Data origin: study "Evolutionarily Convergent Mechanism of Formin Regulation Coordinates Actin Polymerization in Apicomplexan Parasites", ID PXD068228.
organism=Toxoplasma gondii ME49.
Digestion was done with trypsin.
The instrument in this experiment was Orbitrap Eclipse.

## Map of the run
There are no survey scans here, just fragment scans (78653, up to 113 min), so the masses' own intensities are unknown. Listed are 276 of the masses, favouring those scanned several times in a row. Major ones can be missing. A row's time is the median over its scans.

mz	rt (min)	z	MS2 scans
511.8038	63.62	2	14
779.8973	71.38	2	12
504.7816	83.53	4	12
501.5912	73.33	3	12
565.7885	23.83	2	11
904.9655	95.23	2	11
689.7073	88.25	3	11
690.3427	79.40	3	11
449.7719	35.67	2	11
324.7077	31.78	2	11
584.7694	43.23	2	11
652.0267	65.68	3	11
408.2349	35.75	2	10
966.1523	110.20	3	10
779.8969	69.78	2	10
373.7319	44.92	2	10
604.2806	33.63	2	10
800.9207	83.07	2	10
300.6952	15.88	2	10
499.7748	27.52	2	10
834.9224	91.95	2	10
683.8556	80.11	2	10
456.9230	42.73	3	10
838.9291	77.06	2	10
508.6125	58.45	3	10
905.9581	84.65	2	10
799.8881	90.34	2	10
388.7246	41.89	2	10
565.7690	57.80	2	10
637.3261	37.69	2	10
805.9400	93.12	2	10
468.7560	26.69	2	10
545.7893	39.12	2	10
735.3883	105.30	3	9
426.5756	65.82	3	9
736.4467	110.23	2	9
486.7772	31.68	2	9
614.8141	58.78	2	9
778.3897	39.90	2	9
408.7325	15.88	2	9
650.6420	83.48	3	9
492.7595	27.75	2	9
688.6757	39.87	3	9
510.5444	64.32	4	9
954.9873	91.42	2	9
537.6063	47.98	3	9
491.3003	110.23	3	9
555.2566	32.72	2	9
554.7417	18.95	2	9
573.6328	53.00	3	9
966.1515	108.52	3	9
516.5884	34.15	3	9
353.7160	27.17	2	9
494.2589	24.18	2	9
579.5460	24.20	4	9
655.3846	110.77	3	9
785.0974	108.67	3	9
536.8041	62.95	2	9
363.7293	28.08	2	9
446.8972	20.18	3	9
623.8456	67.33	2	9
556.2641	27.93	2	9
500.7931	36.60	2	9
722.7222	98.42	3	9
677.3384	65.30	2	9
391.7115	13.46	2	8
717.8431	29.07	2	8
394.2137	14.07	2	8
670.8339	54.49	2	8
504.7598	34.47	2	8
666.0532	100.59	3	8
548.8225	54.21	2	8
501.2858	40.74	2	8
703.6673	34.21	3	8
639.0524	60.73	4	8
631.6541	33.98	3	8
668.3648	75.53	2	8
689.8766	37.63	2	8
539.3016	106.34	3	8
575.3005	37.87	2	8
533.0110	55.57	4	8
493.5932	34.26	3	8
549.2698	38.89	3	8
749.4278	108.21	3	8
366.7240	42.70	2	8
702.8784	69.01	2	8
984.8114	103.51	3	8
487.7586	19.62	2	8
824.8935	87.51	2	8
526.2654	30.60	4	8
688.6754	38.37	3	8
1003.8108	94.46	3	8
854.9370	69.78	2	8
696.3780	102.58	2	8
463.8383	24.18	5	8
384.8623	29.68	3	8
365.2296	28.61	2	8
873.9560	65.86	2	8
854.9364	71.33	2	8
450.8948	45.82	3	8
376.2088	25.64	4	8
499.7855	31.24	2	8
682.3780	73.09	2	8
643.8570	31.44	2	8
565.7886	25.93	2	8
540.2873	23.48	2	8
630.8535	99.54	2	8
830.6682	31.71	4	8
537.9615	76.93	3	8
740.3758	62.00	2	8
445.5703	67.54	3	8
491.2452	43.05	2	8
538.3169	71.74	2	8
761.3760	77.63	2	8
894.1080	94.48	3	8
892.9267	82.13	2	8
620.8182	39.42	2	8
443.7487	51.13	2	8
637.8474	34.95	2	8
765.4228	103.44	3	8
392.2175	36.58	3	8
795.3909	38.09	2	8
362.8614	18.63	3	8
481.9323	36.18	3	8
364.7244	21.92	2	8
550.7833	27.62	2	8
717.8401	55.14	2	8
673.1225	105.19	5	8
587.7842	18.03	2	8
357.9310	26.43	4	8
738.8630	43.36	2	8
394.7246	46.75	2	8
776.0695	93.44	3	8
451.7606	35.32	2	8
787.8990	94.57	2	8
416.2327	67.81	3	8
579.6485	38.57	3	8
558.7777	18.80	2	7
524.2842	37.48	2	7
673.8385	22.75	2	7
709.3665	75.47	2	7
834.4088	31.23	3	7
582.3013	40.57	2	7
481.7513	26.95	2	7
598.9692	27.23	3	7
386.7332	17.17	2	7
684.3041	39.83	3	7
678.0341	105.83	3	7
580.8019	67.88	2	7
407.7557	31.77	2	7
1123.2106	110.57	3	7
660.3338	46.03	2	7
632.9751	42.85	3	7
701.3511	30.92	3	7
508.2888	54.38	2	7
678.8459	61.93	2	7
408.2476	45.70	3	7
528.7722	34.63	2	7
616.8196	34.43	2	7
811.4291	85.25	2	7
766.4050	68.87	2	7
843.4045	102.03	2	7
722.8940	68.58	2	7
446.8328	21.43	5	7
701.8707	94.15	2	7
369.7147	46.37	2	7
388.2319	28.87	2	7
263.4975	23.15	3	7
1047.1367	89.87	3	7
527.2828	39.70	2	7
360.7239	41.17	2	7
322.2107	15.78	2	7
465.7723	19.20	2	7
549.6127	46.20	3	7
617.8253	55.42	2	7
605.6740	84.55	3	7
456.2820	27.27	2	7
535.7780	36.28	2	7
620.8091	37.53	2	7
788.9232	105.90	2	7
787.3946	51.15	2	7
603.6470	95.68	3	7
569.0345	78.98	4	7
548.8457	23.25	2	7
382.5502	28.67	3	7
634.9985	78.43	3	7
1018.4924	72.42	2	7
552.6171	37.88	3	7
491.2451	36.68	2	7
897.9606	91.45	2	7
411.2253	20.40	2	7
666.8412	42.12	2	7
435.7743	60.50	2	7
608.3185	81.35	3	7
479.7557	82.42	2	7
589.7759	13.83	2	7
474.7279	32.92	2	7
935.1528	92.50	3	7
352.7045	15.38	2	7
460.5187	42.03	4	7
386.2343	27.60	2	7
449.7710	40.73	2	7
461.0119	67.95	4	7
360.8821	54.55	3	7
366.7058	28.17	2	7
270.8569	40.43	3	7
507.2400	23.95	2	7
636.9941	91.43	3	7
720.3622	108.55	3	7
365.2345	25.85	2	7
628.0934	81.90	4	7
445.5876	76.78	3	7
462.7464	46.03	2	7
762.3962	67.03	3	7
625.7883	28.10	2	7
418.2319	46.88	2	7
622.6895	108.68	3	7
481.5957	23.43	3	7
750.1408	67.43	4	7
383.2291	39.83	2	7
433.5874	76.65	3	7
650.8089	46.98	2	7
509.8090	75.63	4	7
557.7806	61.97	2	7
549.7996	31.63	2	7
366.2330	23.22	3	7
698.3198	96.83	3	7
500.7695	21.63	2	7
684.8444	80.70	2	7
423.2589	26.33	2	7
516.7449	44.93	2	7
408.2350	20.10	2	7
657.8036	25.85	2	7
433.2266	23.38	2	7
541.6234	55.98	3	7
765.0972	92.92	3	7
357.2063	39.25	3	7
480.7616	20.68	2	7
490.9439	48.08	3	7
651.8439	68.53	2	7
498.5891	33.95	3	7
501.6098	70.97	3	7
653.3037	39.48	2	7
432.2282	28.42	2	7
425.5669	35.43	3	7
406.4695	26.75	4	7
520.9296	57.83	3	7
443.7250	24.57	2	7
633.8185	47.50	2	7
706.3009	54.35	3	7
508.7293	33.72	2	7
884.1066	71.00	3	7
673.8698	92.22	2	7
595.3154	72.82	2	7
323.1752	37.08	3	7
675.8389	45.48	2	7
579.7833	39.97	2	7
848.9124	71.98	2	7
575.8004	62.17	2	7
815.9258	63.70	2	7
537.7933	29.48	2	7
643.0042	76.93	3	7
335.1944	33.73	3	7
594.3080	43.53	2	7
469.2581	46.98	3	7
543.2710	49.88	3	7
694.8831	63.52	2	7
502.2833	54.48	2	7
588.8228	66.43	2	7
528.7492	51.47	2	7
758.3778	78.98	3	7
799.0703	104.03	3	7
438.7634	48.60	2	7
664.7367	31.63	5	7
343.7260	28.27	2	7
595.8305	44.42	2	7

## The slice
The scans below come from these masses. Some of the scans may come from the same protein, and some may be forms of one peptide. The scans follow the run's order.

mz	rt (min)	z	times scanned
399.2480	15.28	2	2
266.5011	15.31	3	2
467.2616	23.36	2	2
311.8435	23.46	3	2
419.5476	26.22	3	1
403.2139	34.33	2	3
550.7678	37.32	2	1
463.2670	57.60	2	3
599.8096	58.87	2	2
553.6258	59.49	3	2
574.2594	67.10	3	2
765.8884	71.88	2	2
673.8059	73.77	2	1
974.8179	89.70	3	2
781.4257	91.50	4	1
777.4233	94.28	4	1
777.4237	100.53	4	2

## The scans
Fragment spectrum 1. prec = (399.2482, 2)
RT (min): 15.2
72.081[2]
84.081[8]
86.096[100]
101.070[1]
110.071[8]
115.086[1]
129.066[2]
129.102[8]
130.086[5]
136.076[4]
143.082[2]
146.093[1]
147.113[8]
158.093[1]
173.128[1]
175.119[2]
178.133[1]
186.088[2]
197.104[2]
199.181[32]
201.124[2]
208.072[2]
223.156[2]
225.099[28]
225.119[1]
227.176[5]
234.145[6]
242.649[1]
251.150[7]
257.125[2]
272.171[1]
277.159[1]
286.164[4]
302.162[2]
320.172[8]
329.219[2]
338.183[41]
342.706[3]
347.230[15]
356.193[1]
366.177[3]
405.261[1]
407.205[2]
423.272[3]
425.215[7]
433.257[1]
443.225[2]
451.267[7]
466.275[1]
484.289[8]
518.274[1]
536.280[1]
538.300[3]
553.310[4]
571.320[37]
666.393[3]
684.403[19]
Matched peaks: y_1 +K 147.11; y_2 +S 234.15; y_3 +L 347.23; y_4 +H 484.29; y_4++ 242.65; y_5 +S 571.32; y_5++ 286.16; y_6 +L 684.40; y_6++ 342.71; b_2 +LL 227.18; b_4 +SH 451.27; y_1-H2O 129.10; y_1-NH3 130.09; y_3-H2O 329.22; y_4-H2O 466.28; y_5-H2O 553.31; y_5-H2O++ 277.16; y_6-H2O 666.39; b_4-H2O 433.26; a_2 199.18; a_4 423.27; internal LS-CO 173.13; internal SH-CO 197.10; internal LS 201.12; internal HL-CO 223.16; internal SH 225.10; internal HL 251.15; internal LSH-H2O 320.17; internal LSH 338.18; internal SHLS 425.22; imm(K-NH3) 84.08; imm(L/I) 86.10; imm(H) 110.07
Best candidate: LLSHLSK
Match confidence: very strong, 99%
Source protein: RNA recognition motif-containing protein (TGME49_205180, A0A125YJ39)

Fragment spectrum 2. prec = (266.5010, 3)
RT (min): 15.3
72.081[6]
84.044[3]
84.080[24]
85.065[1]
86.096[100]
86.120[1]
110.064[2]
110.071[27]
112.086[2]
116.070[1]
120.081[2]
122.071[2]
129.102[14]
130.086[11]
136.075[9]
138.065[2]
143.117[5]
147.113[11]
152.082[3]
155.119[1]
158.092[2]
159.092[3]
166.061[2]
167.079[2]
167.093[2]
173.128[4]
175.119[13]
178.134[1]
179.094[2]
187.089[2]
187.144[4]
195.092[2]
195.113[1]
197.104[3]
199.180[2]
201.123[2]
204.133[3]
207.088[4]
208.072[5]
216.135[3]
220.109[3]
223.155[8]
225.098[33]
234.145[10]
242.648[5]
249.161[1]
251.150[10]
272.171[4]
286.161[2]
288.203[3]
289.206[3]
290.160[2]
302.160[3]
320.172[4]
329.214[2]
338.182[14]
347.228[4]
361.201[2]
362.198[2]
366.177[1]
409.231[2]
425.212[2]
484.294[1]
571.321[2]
Same neutral mass as scan 1, at another charge and at about the same time. Recurring here: scan 1's y_1, y_2, y_3, y_4, y_4++, y_5 and y_5++.
Matched peaks: y_1 +K 147.11; y_2 +S 234.15; y_3 +L 347.23; y_4 +H 484.29; y_4++ 242.65; y_5 +S 571.32; y_5++ 286.16; y_1-H2O 129.10; y_1-NH3 130.09; y_2-H2O 216.14; y_3-H2O 329.21; a_2 199.18; internal LS-CO 173.13; internal SH-CO 197.10; internal LS 201.12; internal SH-H2O 207.09; internal HL-CO 223.16; internal SH 225.10; internal HL 251.15; internal LSH-H2O 320.17; internal LSH 338.18; internal SHLS 425.21; imm(K-NH3) 84.08; imm(L/I) 86.10; imm(H) 110.07
Best candidate: LLSHLSK
Match confidence: very strong, 99%
Source protein: RNA recognition motif-containing protein (TGME49_205180, A0A125YJ39)

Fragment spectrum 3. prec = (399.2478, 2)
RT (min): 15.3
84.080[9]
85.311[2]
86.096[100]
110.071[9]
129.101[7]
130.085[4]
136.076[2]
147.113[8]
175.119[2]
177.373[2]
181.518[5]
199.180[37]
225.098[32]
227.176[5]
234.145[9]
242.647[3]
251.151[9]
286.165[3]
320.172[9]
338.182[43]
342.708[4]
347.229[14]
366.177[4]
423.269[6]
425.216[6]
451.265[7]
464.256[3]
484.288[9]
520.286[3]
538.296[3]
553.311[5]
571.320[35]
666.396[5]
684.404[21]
The same neutral mass as scan 2, in a different charge state and at about the same time. Recurring here: scan 2's y_1, y_2, y_3, y_4, y_4++, y_5 and y_5++.
Matched peaks: y_1 +K 147.11; y_2 +S 234.15; y_3 +L 347.23; y_4 +H 484.29; y_4++ 242.65; y_5 +S 571.32; y_5++ 286.17; y_6 +L 684.40; y_6++ 342.71; b_2 +LL 227.18; b_4 +SH 451.27; y_1-H2O 129.10; y_1-NH3 130.09; y_5-H2O 553.31; y_6-H2O 666.40; a_2 199.18; a_4 423.27; internal SH 225.10; internal HL 251.15; internal LSH-H2O 320.17; internal LSH 338.18; internal SHLS 425.22; imm(K-NH3) 84.08; imm(L/I) 86.10; imm(H) 110.07
Best candidate: LLSHLSK
Match confidence: very strong, 99%
Source protein: RNA recognition motif-containing protein (TGME49_205180, A0A125YJ39)

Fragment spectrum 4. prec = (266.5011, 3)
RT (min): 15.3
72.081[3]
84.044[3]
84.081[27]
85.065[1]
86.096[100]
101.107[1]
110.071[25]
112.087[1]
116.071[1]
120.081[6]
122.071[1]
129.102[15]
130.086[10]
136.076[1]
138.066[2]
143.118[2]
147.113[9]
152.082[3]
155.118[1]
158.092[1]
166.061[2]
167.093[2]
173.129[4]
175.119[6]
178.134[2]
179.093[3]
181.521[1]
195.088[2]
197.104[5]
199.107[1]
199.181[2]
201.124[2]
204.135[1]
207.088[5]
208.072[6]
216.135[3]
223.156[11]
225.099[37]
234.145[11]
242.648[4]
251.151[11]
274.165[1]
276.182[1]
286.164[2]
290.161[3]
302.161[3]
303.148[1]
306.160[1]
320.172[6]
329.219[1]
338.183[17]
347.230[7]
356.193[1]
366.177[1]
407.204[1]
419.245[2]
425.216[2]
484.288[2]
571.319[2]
Same precursor as scan 2 and at about the same time. The peaks in common include scan 2's y_1, y_2, y_3, y_4, y_4++, y_5 and y_5++.
Matched peaks: y_1 +K 147.11; y_2 +S 234.15; y_3 +L 347.23; y_4 +H 484.29; y_4++ 242.65; y_5 +S 571.32; y_5++ 286.16; y_1-H2O 129.10; y_1-NH3 130.09; y_2-H2O 216.14; y_3-H2O 329.22; a_2 199.18; internal LS-CO 173.13; internal SH-CO 197.10; internal LS 201.12; internal SH-H2O 207.09; internal HL-CO 223.16; internal SH 225.10; internal HL 251.15; internal LSH-H2O 320.17; internal LSH 338.18; internal SHLS 425.22; imm(K-NH3) 84.08; imm(L/I) 86.10; imm(K) 101.11; imm(H) 110.07
Best candidate: LLSHLSK
Match confidence: very strong, 99%
Source protein: RNA recognition motif-containing protein (TGME49_205180, A0A125YJ39)

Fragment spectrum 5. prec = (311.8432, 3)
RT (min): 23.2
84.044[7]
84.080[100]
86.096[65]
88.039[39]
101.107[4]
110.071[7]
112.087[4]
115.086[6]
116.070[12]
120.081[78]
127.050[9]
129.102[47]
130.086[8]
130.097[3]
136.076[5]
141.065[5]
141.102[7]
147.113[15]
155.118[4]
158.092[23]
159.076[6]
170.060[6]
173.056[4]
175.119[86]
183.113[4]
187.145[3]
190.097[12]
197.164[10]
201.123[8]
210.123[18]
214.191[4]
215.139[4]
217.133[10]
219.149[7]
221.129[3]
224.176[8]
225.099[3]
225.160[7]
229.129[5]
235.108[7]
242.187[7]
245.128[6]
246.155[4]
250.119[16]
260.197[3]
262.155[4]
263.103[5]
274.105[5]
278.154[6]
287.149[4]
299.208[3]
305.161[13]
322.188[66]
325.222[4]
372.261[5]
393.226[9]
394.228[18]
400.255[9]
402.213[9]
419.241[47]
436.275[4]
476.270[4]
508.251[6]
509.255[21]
Matched peaks: y_1 +R 175.12; y_2 +F 322.19; y_3 +P 419.24; y_3++ 210.12; b_2 +KL 242.19; b_4 +TG 400.26; y_1-NH3 158.09; y_2-NH3 305.16; y_3-NH3 402.21; b_2-H2O 224.18; b_2-NH3 225.16; b_3-H2O 325.22; a_1 101.11; a_2 214.19; a_4 372.26; internal TG-H2O 141.07; internal TG 159.08; internal GD 173.06; internal LT-CO 187.15; internal LT 215.14; internal PF-CO 217.13; internal PF 245.13; internal TGD 274.11; imm(K-NH3) 84.08; imm(L/I) 86.10; imm(D) 88.04; imm(R-NH3) 112.09; imm(F) 120.08
Best candidate: KLTGDPFR
Match confidence: very strong, 99%
Source protein: RNA recognition motif-containing protein (TGME49_205180, A0A125YJ39)

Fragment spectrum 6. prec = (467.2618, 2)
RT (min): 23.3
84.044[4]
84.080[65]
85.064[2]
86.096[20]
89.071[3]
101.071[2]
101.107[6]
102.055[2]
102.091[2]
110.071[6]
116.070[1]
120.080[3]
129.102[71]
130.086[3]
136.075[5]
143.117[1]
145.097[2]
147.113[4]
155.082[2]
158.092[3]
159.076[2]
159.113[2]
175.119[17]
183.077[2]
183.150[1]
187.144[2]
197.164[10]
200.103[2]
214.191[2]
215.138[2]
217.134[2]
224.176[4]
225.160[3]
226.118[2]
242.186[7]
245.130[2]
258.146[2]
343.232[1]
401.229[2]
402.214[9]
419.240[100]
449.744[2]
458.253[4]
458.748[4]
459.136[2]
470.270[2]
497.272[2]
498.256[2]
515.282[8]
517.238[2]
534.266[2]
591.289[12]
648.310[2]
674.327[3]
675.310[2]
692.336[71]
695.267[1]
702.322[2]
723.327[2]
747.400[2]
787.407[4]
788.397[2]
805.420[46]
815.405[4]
The same neutral mass as scan 5, in a different charge state and at about the same time. Recurring here: that scan's b_2, y_1 and y_3.
Matched peaks: y_1 +R 175.12; y_3 +PF 419.24; y_4 +D 534.27; y_5 +G 591.29; y_6 +T 692.34; y_7 +L 805.42; b_2 +KL 242.19; b_3 +T 343.23; b_5 +GD 515.28; b_5++ 258.15; y_1-NH3 158.09; y_3-H2O 401.23; y_3-NH3 402.21; y_4-NH3 517.24; y_6-H2O 674.33; y_6-NH3 675.31; y_7-H2O 787.41; y_7-NH3 788.40; b_2-H2O 224.18; b_2-NH3 225.16; b_5-H2O 497.27; b_5-NH3 498.26; a_1 101.11; a_2 214.19; p-H2O++ 458.25; p-NH3++ 458.75; internal TG 159.08; internal LT-CO 187.14; internal LT 215.14; internal PF-CO 217.13; internal PF 245.13; imm(K-NH3) 84.08; imm(L/I) 86.10; imm(F) 120.08
Best candidate: KLTGDPFR
Match confidence: very strong, 99%
Source protein: RNA recognition motif-containing protein (TGME49_205180, A0A125YJ39)

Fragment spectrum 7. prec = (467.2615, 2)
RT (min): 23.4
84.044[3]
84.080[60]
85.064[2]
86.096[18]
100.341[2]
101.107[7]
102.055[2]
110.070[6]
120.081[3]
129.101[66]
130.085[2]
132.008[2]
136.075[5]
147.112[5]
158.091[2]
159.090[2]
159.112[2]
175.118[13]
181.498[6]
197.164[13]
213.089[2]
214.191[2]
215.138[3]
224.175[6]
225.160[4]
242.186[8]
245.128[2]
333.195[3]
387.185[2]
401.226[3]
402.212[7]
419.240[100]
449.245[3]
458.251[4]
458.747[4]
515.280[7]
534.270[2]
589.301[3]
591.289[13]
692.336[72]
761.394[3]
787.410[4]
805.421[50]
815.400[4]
The same precursor as scan 6 and at about the same time. Shared peaks include that scan's b_2, b_5, y_1, y_3, y_4, y_5, y_6 and y_7.
Matched peaks: y_1 +R 175.12; y_3 +PF 419.24; y_4 +D 534.27; y_5 +G 591.29; y_6 +T 692.34; y_7 +L 805.42; b_2 +KL 242.19; b_5 +TGD 515.28; y_1-NH3 158.09; y_3-H2O 401.23; y_3-NH3 402.21; y_7-H2O 787.41; b_2-H2O 224.18; b_2-NH3 225.16; a_1 101.11; a_2 214.19; p-H2O++ 458.25; p-NH3++ 458.75; internal DP 213.09; internal LT 215.14; internal PF 245.13; internal LTGD 387.19; imm(K-NH3) 84.08; imm(L/I) 86.10; imm(F) 120.08
Best candidate: KLTGDPFR
Match confidence: very strong, 99%
Source protein: RNA recognition motif-containing protein (TGME49_205180, A0A125YJ39)

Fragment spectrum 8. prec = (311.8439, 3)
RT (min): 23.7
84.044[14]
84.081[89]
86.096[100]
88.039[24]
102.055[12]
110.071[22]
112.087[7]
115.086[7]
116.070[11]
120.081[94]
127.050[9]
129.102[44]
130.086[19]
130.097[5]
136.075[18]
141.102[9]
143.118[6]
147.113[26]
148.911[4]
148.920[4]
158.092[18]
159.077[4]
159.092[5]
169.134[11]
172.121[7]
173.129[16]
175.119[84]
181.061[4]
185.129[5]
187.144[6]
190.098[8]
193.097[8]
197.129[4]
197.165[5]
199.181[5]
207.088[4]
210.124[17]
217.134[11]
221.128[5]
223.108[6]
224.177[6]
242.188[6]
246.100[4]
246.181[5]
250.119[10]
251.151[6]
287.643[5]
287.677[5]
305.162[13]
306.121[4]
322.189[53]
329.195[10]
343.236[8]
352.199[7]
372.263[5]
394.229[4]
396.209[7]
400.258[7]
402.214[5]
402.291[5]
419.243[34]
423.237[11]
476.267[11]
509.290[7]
Same neutral mass as scan 6, in a different charge state and at about the same time. Recurring here: that scan's b_2, b_3, y_1 and y_3.
Matched peaks: y_1 +R 175.12; y_2 +F 322.19; y_3 +P 419.24; y_3++ 210.12; b_2 +KL 242.19; b_3 +T 343.24; b_3++ 172.12; b_4 +G 400.26; y_1-NH3 158.09; y_2-NH3 305.16; y_3-NH3 402.21; b_2-H2O 224.18; a_4 372.26; internal TG 159.08; imm(K-NH3) 84.08; imm(L/I) 86.10; imm(D) 88.04; imm(R-NH3) 112.09; imm(F) 120.08
Best candidate: KLTGDPFR
Match confidence: very strong, 99%
Source protein: RNA recognition motif-containing protein (TGME49_205180, A0A125YJ39)

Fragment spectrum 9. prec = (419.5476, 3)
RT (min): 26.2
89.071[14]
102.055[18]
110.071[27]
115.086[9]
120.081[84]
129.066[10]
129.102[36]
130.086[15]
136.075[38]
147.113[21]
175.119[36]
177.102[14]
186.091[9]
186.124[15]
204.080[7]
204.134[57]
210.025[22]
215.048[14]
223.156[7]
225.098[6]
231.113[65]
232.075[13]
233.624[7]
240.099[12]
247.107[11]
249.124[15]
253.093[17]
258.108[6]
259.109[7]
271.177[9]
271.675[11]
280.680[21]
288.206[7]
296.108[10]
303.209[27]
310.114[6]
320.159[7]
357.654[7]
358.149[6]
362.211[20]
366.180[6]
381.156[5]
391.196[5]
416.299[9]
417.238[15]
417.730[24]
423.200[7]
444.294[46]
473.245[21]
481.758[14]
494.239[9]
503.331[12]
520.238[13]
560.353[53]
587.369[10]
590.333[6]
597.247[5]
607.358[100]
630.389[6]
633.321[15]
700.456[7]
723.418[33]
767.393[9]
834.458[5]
Matched peaks: y_1 +R 175.12; y_2 +K 303.21; y_3 +I 416.30; y_4 +S 503.33; y_5 +G 560.35; y_5++ 280.68; y_6 +Y 723.42; y_6++ 362.21; y_5-H2O++ 271.68; y_7-NH3 834.46; y_7-H2O++ 417.24; y_7-NH3++ 417.73; y_8-H2O++ 481.76; b_2-H2O 259.11; a_1 102.06; a_2 249.12; imm(F) 120.08; imm(Y) 136.08
Best candidate: EFEQYGSIKR
Match confidence: very strong, 99%
Source protein: RNA recognition motif-containing protein (TGME49_205180, A0A125YJ39)

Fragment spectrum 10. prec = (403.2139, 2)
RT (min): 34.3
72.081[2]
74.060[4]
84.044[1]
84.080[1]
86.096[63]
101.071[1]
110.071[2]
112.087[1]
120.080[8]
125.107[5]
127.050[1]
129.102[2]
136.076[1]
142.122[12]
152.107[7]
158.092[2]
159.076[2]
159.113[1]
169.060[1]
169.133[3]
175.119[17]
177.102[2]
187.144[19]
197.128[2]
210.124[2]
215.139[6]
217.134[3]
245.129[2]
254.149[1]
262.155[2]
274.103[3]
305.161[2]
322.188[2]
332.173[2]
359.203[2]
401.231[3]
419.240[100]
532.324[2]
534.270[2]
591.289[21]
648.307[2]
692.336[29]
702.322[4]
Against scan 5, the neutral mass is about 128.09 Da lighter. The peaks in common include that scan's y_1, y_2 and y_3.
Matched peaks: y_1 +R 175.12; y_2 +F 322.19; y_3 +P 419.24; y_4 +D 534.27; y_5 +G 591.29; y_6 +T 692.34; b_2 +LT 215.14; y_1-NH3 158.09; y_2-NH3 305.16; y_3-H2O 401.23; b_2-H2O 197.13; b_3-H2O 254.15; a_2 187.14; internal TG 159.08; internal PF-CO 217.13; internal PF 245.13; internal TGD 274.10; imm(T) 74.06; imm(L/I) 86.10; imm(R-NH3) 112.09; imm(F) 120.08
Best candidate: LTGDPFR
Match confidence: very strong, 99%
Source protein: RNA recognition motif-containing protein (TGME49_205180, A0A125YJ39)

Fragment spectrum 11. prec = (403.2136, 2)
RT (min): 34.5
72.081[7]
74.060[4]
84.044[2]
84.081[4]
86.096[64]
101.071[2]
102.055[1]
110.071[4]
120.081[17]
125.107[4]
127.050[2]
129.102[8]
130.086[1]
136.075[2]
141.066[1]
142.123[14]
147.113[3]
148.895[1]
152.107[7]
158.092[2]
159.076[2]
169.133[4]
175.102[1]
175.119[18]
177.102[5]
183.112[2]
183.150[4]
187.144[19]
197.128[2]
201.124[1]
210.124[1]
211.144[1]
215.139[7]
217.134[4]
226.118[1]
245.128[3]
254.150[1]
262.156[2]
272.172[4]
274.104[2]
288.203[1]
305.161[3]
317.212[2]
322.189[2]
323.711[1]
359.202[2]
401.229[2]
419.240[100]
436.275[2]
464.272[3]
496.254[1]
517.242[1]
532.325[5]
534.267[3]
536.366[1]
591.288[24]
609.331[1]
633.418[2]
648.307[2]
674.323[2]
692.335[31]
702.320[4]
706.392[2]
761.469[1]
The same precursor as scan 10 and at about the same time. Recurring here: that scan's b_2, y_1, y_2, y_3, y_4, y_5 and y_6.
Matched peaks: y_1 +R 175.12; y_2 +F 322.19; y_3 +P 419.24; y_4 +D 534.27; y_5 +G 591.29; y_6 +T 692.34; b_2 +LT 215.14; y_1-NH3 158.09; y_2-NH3 305.16; y_3-H2O 401.23; y_4-NH3 517.24; y_6-H2O 674.32; b_2-H2O 197.13; b_3-H2O 254.15; a_2 187.14; internal TG-H2O 141.07; internal TG 159.08; internal PF-CO 217.13; internal PF 245.13; internal TGD 274.10; imm(T) 74.06; imm(L/I) 86.10; imm(F) 120.08
Best candidate: LTGDPFR
Match confidence: very strong, 99%
Source protein: RNA recognition motif-containing protein (TGME49_205180, A0A125YJ39)

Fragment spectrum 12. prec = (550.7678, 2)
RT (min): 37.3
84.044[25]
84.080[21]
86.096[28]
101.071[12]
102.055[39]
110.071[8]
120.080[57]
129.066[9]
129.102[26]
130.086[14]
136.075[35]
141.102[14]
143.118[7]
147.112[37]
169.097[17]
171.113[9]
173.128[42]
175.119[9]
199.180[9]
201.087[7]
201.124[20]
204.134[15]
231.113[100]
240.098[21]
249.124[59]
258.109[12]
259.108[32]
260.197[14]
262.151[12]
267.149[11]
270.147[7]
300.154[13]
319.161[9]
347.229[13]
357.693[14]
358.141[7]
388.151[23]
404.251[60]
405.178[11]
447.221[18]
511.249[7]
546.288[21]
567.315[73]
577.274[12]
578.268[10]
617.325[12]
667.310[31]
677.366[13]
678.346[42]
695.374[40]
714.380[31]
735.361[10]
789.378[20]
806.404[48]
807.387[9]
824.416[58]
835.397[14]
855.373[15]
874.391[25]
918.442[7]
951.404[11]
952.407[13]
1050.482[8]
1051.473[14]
Against scan 9, the neutral mass is about 156.10 Da lighter. Moved by the same mass: scan 9's y_2 to 147.11 (y_1 here), y_3 to 260.20 (y_2 here), y_4 to 347.23 (y_3 here), y_5 to 404.25 (y_4 here), y_6 to 567.32 (y_5 here).
Matched peaks: y_1 +K 147.11; y_2 +I 260.20; y_3 +S 347.23; y_4 +G 404.25; y_5 +Y 567.32; y_6 +Q 695.37; y_7 +E 824.42; y_1-H2O 129.10; y_1-NH3 130.09; y_6-H2O 677.37; y_6-NH3 678.35; y_7-H2O 806.40; y_7-NH3 807.39; b_2-H2O 259.11; b_3-H2O 388.15; a_1 102.06; a_2 249.12; internal SI-CO 173.13; internal SI 201.12; internal EQ-H2O 240.10; internal EQ 258.11; internal FEQ 405.18; imm(E-H2O) 84.04; imm(K-NH3) 84.08; imm(L/I) 86.10; imm(Q) 101.07; imm(F) 120.08; imm(Y) 136.08
Best candidate: EFEQYGSIK
Match confidence: very strong, 99%
Source protein: RNA recognition motif-containing protein (TGME49_205180, A0A125YJ39)

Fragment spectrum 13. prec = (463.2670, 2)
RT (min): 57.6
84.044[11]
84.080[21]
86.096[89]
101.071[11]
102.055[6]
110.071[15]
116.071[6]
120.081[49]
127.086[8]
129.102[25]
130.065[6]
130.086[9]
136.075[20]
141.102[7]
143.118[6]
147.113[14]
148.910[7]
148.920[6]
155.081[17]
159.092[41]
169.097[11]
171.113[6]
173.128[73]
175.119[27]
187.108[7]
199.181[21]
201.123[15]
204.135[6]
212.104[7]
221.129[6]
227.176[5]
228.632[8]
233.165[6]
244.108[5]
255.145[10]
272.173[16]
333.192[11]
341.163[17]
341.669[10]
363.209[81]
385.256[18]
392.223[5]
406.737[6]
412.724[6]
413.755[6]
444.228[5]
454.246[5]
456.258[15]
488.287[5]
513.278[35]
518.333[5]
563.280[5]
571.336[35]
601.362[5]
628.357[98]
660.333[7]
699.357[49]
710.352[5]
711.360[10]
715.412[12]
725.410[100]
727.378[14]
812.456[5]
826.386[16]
Matched peaks: y_1 +R 175.12; y_2 +P 272.17; y_3 +L 385.26; y_4 +W 571.34; y_5 +G 628.36; y_6 +P 725.41; y_6++ 363.21; b_2 +TV 201.12; y_2-NH3 255.15; a_2 173.13; internal PG-CO 127.09; internal PG 155.08; internal GW 244.11; internal PGW 341.16; internal PGWL 454.25; imm(L/I) 86.10; imm(W) 159.09
Best candidate: TVPGWLPR
Match confidence: very strong, 99%
Source protein: RNA recognition motif-containing protein (TGME49_205180, A0A125YJ39)

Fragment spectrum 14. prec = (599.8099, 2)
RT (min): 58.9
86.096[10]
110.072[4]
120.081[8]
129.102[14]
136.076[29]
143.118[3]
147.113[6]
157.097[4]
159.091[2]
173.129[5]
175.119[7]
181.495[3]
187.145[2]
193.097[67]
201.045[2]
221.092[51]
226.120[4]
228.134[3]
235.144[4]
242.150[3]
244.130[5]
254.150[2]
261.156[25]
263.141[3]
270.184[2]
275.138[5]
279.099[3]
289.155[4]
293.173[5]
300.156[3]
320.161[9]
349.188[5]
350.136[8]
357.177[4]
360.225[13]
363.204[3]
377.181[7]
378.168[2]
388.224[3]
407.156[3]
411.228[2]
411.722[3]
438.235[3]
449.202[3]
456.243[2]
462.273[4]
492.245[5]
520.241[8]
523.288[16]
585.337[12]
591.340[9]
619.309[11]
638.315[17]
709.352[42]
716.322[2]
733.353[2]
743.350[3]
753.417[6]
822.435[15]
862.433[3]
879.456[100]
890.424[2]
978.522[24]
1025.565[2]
Matched peaks: y_1 +K 147.11; y_2 +N 261.16; y_3 +V 360.23; y_4 +Y 523.29; y_5 +D 638.32; y_6 +A 709.35; y_7 +L 822.44; y_7++ 411.72; y_8 +G 879.46; y_9 +V 978.52; b_2 +GY 221.09; b_3 +V 320.16; b_4 +G 377.18; y_1-H2O 129.10; y_2-NH3 244.13; y_8-NH3 862.43; a_2 193.10; a_4 349.19; internal VG 157.10; internal YV-CO 235.14; internal GLA 242.15; internal YV 263.14; internal DY 279.10; internal LAD 300.16; internal ADY 350.14; internal GLAD 357.18; internal DYV 378.17; internal ADYV 449.20; imm(L/I) 86.10; imm(Y) 136.08
Best candidate: GYVGLADYVNK
Match confidence: very strong, 99%
Source protein: RNA recognition motif-containing protein (TGME49_205180, A0A125YJ39)

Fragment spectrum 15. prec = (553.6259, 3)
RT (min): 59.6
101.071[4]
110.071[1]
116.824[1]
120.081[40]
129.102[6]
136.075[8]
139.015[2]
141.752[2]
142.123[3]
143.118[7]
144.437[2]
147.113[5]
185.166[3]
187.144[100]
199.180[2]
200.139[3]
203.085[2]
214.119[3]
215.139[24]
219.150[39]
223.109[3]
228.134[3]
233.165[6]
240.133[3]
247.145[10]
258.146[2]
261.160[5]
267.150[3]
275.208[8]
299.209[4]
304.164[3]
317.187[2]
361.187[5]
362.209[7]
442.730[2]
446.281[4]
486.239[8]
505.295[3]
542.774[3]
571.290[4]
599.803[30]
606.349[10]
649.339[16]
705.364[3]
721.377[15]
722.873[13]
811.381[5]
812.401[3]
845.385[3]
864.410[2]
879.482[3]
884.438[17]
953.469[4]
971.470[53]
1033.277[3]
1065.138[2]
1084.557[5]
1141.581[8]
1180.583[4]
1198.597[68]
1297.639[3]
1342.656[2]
Matched peaks: y_1 +K 147.11; y_2 +K 275.21; y_4 +TE 505.30; y_5 +T 606.35; y_6 +D 721.38; y_6++ 361.19; y_7 +Y 884.44; y_7++ 442.73; y_8 +S 971.47; y_8++ 486.24; y_9 +I 1084.56; y_9++ 542.77; y_10 +G 1141.58; y_10++ 571.29; y_11 +G 1198.60; y_11++ 599.80; y_12++ +V 649.34; y_13++ +F 722.87; b_2 +TL 215.14; b_3 +F 362.21; y_1-H2O 129.10; y_8-H2O 953.47; y_11-H2O 1180.58; a_2 187.14; internal VGG 214.12; internal FV-CO 219.15; internal GGI 228.13; internal LF-CO 233.17; internal EK-H2O 240.13; internal FV 247.15; internal EK 258.15; internal LF 261.16; internal FVG 304.16; imm(F) 120.08; imm(Y) 136.08
Best candidate: TLFVGGISYDTTEKK
Match confidence: very strong, 99%
Source protein: RNA recognition motif-containing protein (TGME49_205180, A0A125YJ39)

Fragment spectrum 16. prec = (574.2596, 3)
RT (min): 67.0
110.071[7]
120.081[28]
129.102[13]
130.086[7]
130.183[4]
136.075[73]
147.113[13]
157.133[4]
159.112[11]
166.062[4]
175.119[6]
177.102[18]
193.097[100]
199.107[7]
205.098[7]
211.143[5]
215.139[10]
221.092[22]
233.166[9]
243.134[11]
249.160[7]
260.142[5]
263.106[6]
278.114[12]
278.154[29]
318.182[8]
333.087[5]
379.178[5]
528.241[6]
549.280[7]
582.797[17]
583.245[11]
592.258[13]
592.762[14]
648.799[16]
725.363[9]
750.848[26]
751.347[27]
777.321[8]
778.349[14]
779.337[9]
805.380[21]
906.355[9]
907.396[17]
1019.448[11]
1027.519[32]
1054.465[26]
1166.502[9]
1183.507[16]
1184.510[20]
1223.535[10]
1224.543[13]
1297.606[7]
Matched peaks: y_1 +K 147.11; y_2 +M 278.15; y_4 +RD 549.28; y_6 +ND 778.35; y_7 +E 907.40; y_8 +F 1054.47; y_9 +E 1183.51; y_9++ 592.26; y_10++ +I 648.80; y_12++ +GF 750.85; b_2 +GY 221.09; b_3 +G 278.11; y_1-H2O 129.10; y_1-NH3 130.09; y_2-H2O 260.14; a_2 193.10; internal GF-CO 177.10; internal GF 205.10; internal IE-CO 215.14; internal IE 243.13; internal GFI 318.18; imm(F) 120.08; imm(Y) 136.08; y_9++ iso1 592.76; y_12++ iso1 751.35; y_9 iso1 1184.51
Best candidate: GYGFIEFENDRDMK
Match confidence: very strong, 99%
Source protein: RNA recognition motif-containing protein (TGME49_205180, A0A125YJ39)

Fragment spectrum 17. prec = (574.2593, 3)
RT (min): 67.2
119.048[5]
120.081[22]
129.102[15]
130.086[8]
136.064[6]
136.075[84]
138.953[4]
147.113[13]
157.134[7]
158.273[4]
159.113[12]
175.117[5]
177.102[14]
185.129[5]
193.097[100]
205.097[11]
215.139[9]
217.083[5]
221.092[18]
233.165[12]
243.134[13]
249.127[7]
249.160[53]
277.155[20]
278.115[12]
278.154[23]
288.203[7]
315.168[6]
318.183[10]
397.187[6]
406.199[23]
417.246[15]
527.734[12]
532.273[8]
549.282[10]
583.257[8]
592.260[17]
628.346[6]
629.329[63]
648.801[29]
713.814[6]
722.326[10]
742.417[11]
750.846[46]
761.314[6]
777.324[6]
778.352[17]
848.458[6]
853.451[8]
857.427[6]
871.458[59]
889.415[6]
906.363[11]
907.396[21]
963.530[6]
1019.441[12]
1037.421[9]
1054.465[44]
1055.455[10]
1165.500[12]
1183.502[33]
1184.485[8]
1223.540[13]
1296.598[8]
Same precursor as scan 16 and at about the same time. Shared peaks include that scan's y_4, y_6, y_7, y_8, y_9, y_9++, y_10++ and y_12++.
Matched peaks: y_1 +K 147.11; y_2 +M 278.15; y_4 +RD 549.28; y_6 +ND 778.35; y_7 +E 907.40; y_8 +F 1054.47; y_8++ 527.73; y_9 +E 1183.50; y_9++ 592.26; y_10 +I 1296.60; y_10++ 648.80; y_12++ +GF 750.85; b_2 +GY 221.09; b_3 +G 278.12; y_1-H2O 129.10; y_1-NH3 130.09; y_9-H2O 1165.50; y_9-H2O++ 583.26; y_11-NH3++ 713.81; a_2 193.10; internal GF-CO 177.10; internal GF 205.10; internal IE-CO 215.14; internal IE 243.13; internal GFI 318.18; imm(F) 120.08; imm(Y) 136.08
Best candidate: GYGFIEFENDRDMK
Match confidence: very strong, 99%
Source protein: RNA recognition motif-containing protein (TGME49_205180, A0A125YJ39)

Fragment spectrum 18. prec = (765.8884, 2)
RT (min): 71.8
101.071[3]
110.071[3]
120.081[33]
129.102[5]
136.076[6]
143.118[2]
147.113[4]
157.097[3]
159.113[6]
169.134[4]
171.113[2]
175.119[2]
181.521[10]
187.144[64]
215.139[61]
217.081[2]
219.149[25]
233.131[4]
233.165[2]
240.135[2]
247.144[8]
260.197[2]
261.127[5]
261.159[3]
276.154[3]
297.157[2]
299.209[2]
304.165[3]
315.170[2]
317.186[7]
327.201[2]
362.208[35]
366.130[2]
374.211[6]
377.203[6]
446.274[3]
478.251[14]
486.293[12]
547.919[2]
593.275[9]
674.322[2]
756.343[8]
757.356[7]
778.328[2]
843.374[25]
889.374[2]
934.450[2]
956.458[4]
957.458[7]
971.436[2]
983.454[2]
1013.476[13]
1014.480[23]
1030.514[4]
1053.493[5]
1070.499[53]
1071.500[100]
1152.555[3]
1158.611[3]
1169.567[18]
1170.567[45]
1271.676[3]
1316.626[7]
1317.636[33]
Against scan 15, the neutral mass is about 128.09 Da lighter. Recurring here: that scan's b_2, b_3 and y_1. Shifted by that mass: that scan's y_4 to 377.20 (y_3 here), y_5 to 478.25 (y_4 here), y_6 to 593.28 (y_5 here), y_7 to 756.34 (y_6 here), y_8 to 843.37 (y_7 here).
Matched peaks: y_1 +K 147.11; y_2 +E 276.15; y_3 +T 377.20; y_4 +T 478.25; y_5 +D 593.28; y_6 +Y 756.34; y_7 +S 843.37; y_8 +I 956.46; y_9 +G 1013.48; y_10 +G 1070.50; y_11 +V 1169.57; y_12 +F 1316.63; b_2 +TL 215.14; b_3 +F 362.21; y_1-H2O 129.10; a_2 187.14; internal GI-CO 143.12; internal VG 157.10; internal GI 171.11; internal DT 217.08; internal FV-CO 219.15; internal LF-CO 233.17; internal FV 247.14; internal LF 261.16; internal FVG 304.17; internal VGGI 327.20; internal SYD 366.13; imm(F) 120.08; imm(Y) 136.08
Best candidate: TLFVGGISYDTTEK
Match confidence: very strong, 99%
Source protein: RNA recognition motif-containing protein (TGME49_205180, A0A125YJ39)

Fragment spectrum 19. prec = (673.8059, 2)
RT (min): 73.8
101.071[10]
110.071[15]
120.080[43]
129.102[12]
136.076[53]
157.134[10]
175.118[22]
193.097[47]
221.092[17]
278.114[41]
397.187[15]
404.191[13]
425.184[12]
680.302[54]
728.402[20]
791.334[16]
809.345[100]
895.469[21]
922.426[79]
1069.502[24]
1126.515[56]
Compared with scan 17, the neutral mass is about 374.16 Da lighter. Recurring here: scan 17's b_2 and b_3. Shifted by that mass: scan 17's y_4 to 175.12 (y_1 here), y_6 to 404.19 (y_3 here), y_8 to 680.30 (y_5 here), y_9 to 809.35 (y_6 here), y_10 to 922.43 (y_7 here).
Matched peaks: y_1 +R 175.12; y_3 +ND 404.19; y_5 +FE 680.30; y_6 +E 809.35; y_7 +I 922.43; y_8 +F 1069.50; y_9 +G 1126.52; b_2 +GY 221.09; b_3 +G 278.11; b_4 +F 425.18; y_6-H2O 791.33; a_2 193.10; a_4 397.19; imm(F) 120.08; imm(Y) 136.08
Best candidate: GYGFIEFENDR
Match confidence: very strong, 99%
Source protein: RNA recognition motif-containing protein (TGME49_205180, A0A125YJ39)

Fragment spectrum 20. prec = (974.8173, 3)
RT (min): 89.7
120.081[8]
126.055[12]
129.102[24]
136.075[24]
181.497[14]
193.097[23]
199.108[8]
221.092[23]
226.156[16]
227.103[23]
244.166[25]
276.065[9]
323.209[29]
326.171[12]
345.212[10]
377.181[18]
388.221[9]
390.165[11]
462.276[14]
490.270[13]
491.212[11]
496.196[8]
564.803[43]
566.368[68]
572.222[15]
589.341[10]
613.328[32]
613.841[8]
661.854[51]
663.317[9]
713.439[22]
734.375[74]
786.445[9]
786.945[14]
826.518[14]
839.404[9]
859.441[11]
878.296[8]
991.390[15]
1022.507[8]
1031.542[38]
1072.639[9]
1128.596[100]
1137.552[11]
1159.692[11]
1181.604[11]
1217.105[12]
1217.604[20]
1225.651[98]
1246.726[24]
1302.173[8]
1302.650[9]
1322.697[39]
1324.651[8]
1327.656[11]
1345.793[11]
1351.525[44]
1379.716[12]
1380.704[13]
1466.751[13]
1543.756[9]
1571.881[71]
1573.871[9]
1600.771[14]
Matched peaks: y_2 +PK 244.17; y_3 +T 345.21; y_6 +PYE 734.38; y_9 +PTV 1031.54; y_10 +P 1128.60; y_10++ 564.80; y_11 +P 1225.65; y_11++ 613.33; y_12 +P 1322.70; y_12++ 661.85; y_13 +G 1379.72; y_14 +S 1466.75; y_21++ 1181.60; y_22++ +A 1217.11; y_24++ +GL 1302.17; b_2 +GY 221.09; b_4 +VG 377.18; b_5 +L 490.27; b_8 +ADY 839.40; b_12 1327.66; b_14 +ES 1543.76; b_15 +G 1600.77; y_1-H2O 129.10; y_2-H2O 226.16; a_2 193.10; internal PT 199.11; internal PYE 390.17; internal PYET 491.21; imm(F) 120.08; imm(Y) 136.08; y_22++ iso1 1217.60
Best candidate: GYVGLADYVNKFESGPPPPTVPYETPK
Match confidence: strong, 90%
Source protein: RNA recognition motif-containing protein (TGME49_205180, A0A125YJ39)

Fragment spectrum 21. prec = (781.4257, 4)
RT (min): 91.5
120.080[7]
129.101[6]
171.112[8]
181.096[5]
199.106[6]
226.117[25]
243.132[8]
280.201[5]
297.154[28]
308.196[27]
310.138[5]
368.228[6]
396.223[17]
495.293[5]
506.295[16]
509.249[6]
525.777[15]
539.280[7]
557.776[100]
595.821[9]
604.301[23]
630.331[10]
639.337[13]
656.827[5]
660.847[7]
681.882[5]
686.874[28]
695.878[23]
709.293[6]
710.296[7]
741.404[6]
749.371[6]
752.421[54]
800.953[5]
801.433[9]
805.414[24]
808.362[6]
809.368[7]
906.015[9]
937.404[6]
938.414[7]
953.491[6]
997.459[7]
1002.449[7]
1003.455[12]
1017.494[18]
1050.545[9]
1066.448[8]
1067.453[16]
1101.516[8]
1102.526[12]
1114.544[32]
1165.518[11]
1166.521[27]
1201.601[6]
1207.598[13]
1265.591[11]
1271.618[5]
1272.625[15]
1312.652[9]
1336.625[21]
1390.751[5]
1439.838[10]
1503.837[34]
Matched peaks: y_7 805.41; y_9 +PD 1017.49; y_9++ 509.25; y_10 +P 1114.54; y_10++ 557.78; y_12 +PT 1312.65; y_12++ 656.83; b_10++ 539.28; b_11++ +L 595.82; b_12++ +S 639.34; b_13 +L 1390.75; b_13++ 695.88; b_14 +L 1503.84; b_14++ 752.42; b_15++ +P 800.95; b_17++ +PL 906.02; y_1-H2O 129.10; y_9-CH4SO 953.49; y_10-CH4SO 1050.55; y_10-CH4SO++ 525.78; b_12-H2O++ 630.33; b_13-H2O++ 686.87; b_14-CH4SO 1439.84; internal PT-CO 171.11; internal PT-H2O 181.10; internal PT 199.11; internal LPP 308.20; internal PPD 310.14; internal PPLPT 506.30
Best candidate: KPPM[Oxidation]TAGHLQLSLLPPLPTPPDPATLM[Oxidation]EK
Match confidence: strong, 90%
Source protein: RNA recognition motif-containing protein (TGME49_205180, A0A125YJ39)

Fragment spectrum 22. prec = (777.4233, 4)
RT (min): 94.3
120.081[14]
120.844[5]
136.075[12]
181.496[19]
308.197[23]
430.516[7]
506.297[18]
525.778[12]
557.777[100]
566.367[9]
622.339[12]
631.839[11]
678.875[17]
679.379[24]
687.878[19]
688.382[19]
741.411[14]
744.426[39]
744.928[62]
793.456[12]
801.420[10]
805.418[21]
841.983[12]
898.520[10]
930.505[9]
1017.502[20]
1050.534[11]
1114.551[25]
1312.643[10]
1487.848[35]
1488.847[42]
Relative to scan 21, this peptide measures about 16.01 Da lighter. The peaks in common include scan 21's y_7, y_9, y_10, y_10++ and y_12. Shifted by that mass, divided by the ion's charge: that scan's b_13++ to 687.88, b_14 to 1487.85, b_14++ to 744.43.
Matched peaks: y_7 805.42; y_9 +PD 1017.50; y_10 +P 1114.55; y_10++ 557.78; y_12 +PT 1312.64; b_13++ 687.88; b_14 +L 1487.85; b_14++ 744.43; y_10-CH4SO++ 525.78; y_15-H2O++ 801.42; b_12-H2O++ 622.34; b_13-H2O++ 678.88; b_13-NH3++ 679.38; internal LPP 308.20; internal PPLPT 506.30; b_13++ iso1 688.38; b_14++ iso1 744.93; b_14 iso1 1488.85
Best candidate: KPPMTAGHLQLSLLPPLPTPPDPATLM[Oxidation]EK
Match confidence: weak, 60%
Source protein: RNA recognition motif-containing protein (TGME49_205180, A0A125YJ39), if the peptide is right

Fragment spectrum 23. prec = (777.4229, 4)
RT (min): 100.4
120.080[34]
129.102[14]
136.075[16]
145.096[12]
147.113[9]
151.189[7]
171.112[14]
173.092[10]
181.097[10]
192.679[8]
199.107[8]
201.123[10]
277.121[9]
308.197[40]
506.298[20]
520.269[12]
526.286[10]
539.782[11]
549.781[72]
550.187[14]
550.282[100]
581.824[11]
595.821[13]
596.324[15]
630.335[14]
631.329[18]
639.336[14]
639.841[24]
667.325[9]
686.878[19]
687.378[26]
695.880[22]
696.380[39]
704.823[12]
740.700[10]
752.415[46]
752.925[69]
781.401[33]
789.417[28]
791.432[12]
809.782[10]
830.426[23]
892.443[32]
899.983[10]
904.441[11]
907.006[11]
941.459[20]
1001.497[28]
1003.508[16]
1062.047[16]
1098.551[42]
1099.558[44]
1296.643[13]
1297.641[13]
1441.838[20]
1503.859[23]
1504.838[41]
Relative to scan 21, this peptide measures about 16.01 Da lighter. Shared peaks include that scan's b_11++, b_12++, b_13++ and b_14++. Shifted by that mass, divided by the ion's charge: scan 21's y_7 to 789.42, y_9 to 1001.50, y_10 to 1098.55, y_10++ to 549.78, y_12 to 1296.64.
Matched peaks: y_1 +K 147.11; y_7 789.42; y_8 +D 904.44; y_9 +P 1001.50; y_10 +P 1098.55; y_10++ 549.78; y_12 +PT 1296.64; b_11++ 595.82; b_12++ +S 639.34; b_13++ +L 695.88; b_14++ +L 752.42; y_1-H2O 129.10; b_12-H2O++ 630.34; b_13-H2O++ 686.88; internal LPP 308.20; internal PPLPT 506.30; b_11++ iso1 596.32; b_13-H2O++ iso1 687.38; y_10 iso1 1099.56; y_12 iso1 1297.64
Best candidate: KPPM[Oxidation]TAGHLQLSLLPPLPTPPDPATLMEK
Match confidence: strong, 90%
Source protein: RNA recognition motif-containing protein (TGME49_205180, A0A125YJ39)

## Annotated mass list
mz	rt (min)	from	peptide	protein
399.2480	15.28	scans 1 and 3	LLSHLSK	RNA recognition motif-containing protein (A0A125YJ39)
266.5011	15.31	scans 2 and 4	LLSHLSK	RNA recognition motif-containing protein (A0A125YJ39)
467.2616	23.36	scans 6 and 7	KLTGDPFR	RNA recognition motif-containing protein (A0A125YJ39)
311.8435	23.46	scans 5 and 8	KLTGDPFR	RNA recognition motif-containing protein (A0A125YJ39)
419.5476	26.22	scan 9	EFEQYGSIKR	RNA recognition motif-containing protein (A0A125YJ39)
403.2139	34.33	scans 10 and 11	LTGDPFR	RNA recognition motif-containing protein (A0A125YJ39)
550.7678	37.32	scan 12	EFEQYGSIK	RNA recognition motif-containing protein (A0A125YJ39)
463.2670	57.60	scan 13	TVPGWLPR	RNA recognition motif-containing protein (A0A125YJ39)
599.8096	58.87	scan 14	GYVGLADYVNK	RNA recognition motif-containing protein (A0A125YJ39)
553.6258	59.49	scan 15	TLFVGGISYDTTEKK	RNA recognition motif-containing protein (A0A125YJ39)
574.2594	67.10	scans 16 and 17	GYGFIEFENDRDMK	RNA recognition motif-containing protein (A0A125YJ39)
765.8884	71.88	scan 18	TLFVGGISYDTTEK	RNA recognition motif-containing protein (A0A125YJ39)
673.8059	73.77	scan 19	GYGFIEFENDR	RNA recognition motif-containing protein (A0A125YJ39)
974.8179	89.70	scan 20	GYVGLADYVNKFESGPPPPTVPYETPK	RNA recognition motif-containing protein (A0A125YJ39)
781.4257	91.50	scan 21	KPPM[Oxidation]TAGHLQLSLLPPLPTPPDPATLM[Oxidation]EK	RNA recognition motif-containing protein (A0A125YJ39)
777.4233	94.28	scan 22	KPPMTAGHLQLSLLPPLPTPPDPATLM[Oxidation]EK (uncertain)	RNA recognition motif-containing protein (A0A125YJ39), if the peptide is right
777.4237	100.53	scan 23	KPPM[Oxidation]TAGHLQLSLLPPLPTPPDPATLMEK	RNA recognition motif-containing protein (A0A125YJ39)

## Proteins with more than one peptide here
- Scans 1, 2, 3, 4, 5, 6, 7, 8, 9, 10, 11, 12, 13, 14, 15, 16, 17, 18, 19, 20, 21 and 23: 13 peptides of RNA recognition motif-containing protein (TGME49_205180, A0A125YJ39). These scans cover residues 33-59, 70-76, 91-113, 117-126, 139-152, 177-184 and 202-230 of its 274 residues. Scan 22 may belong here too.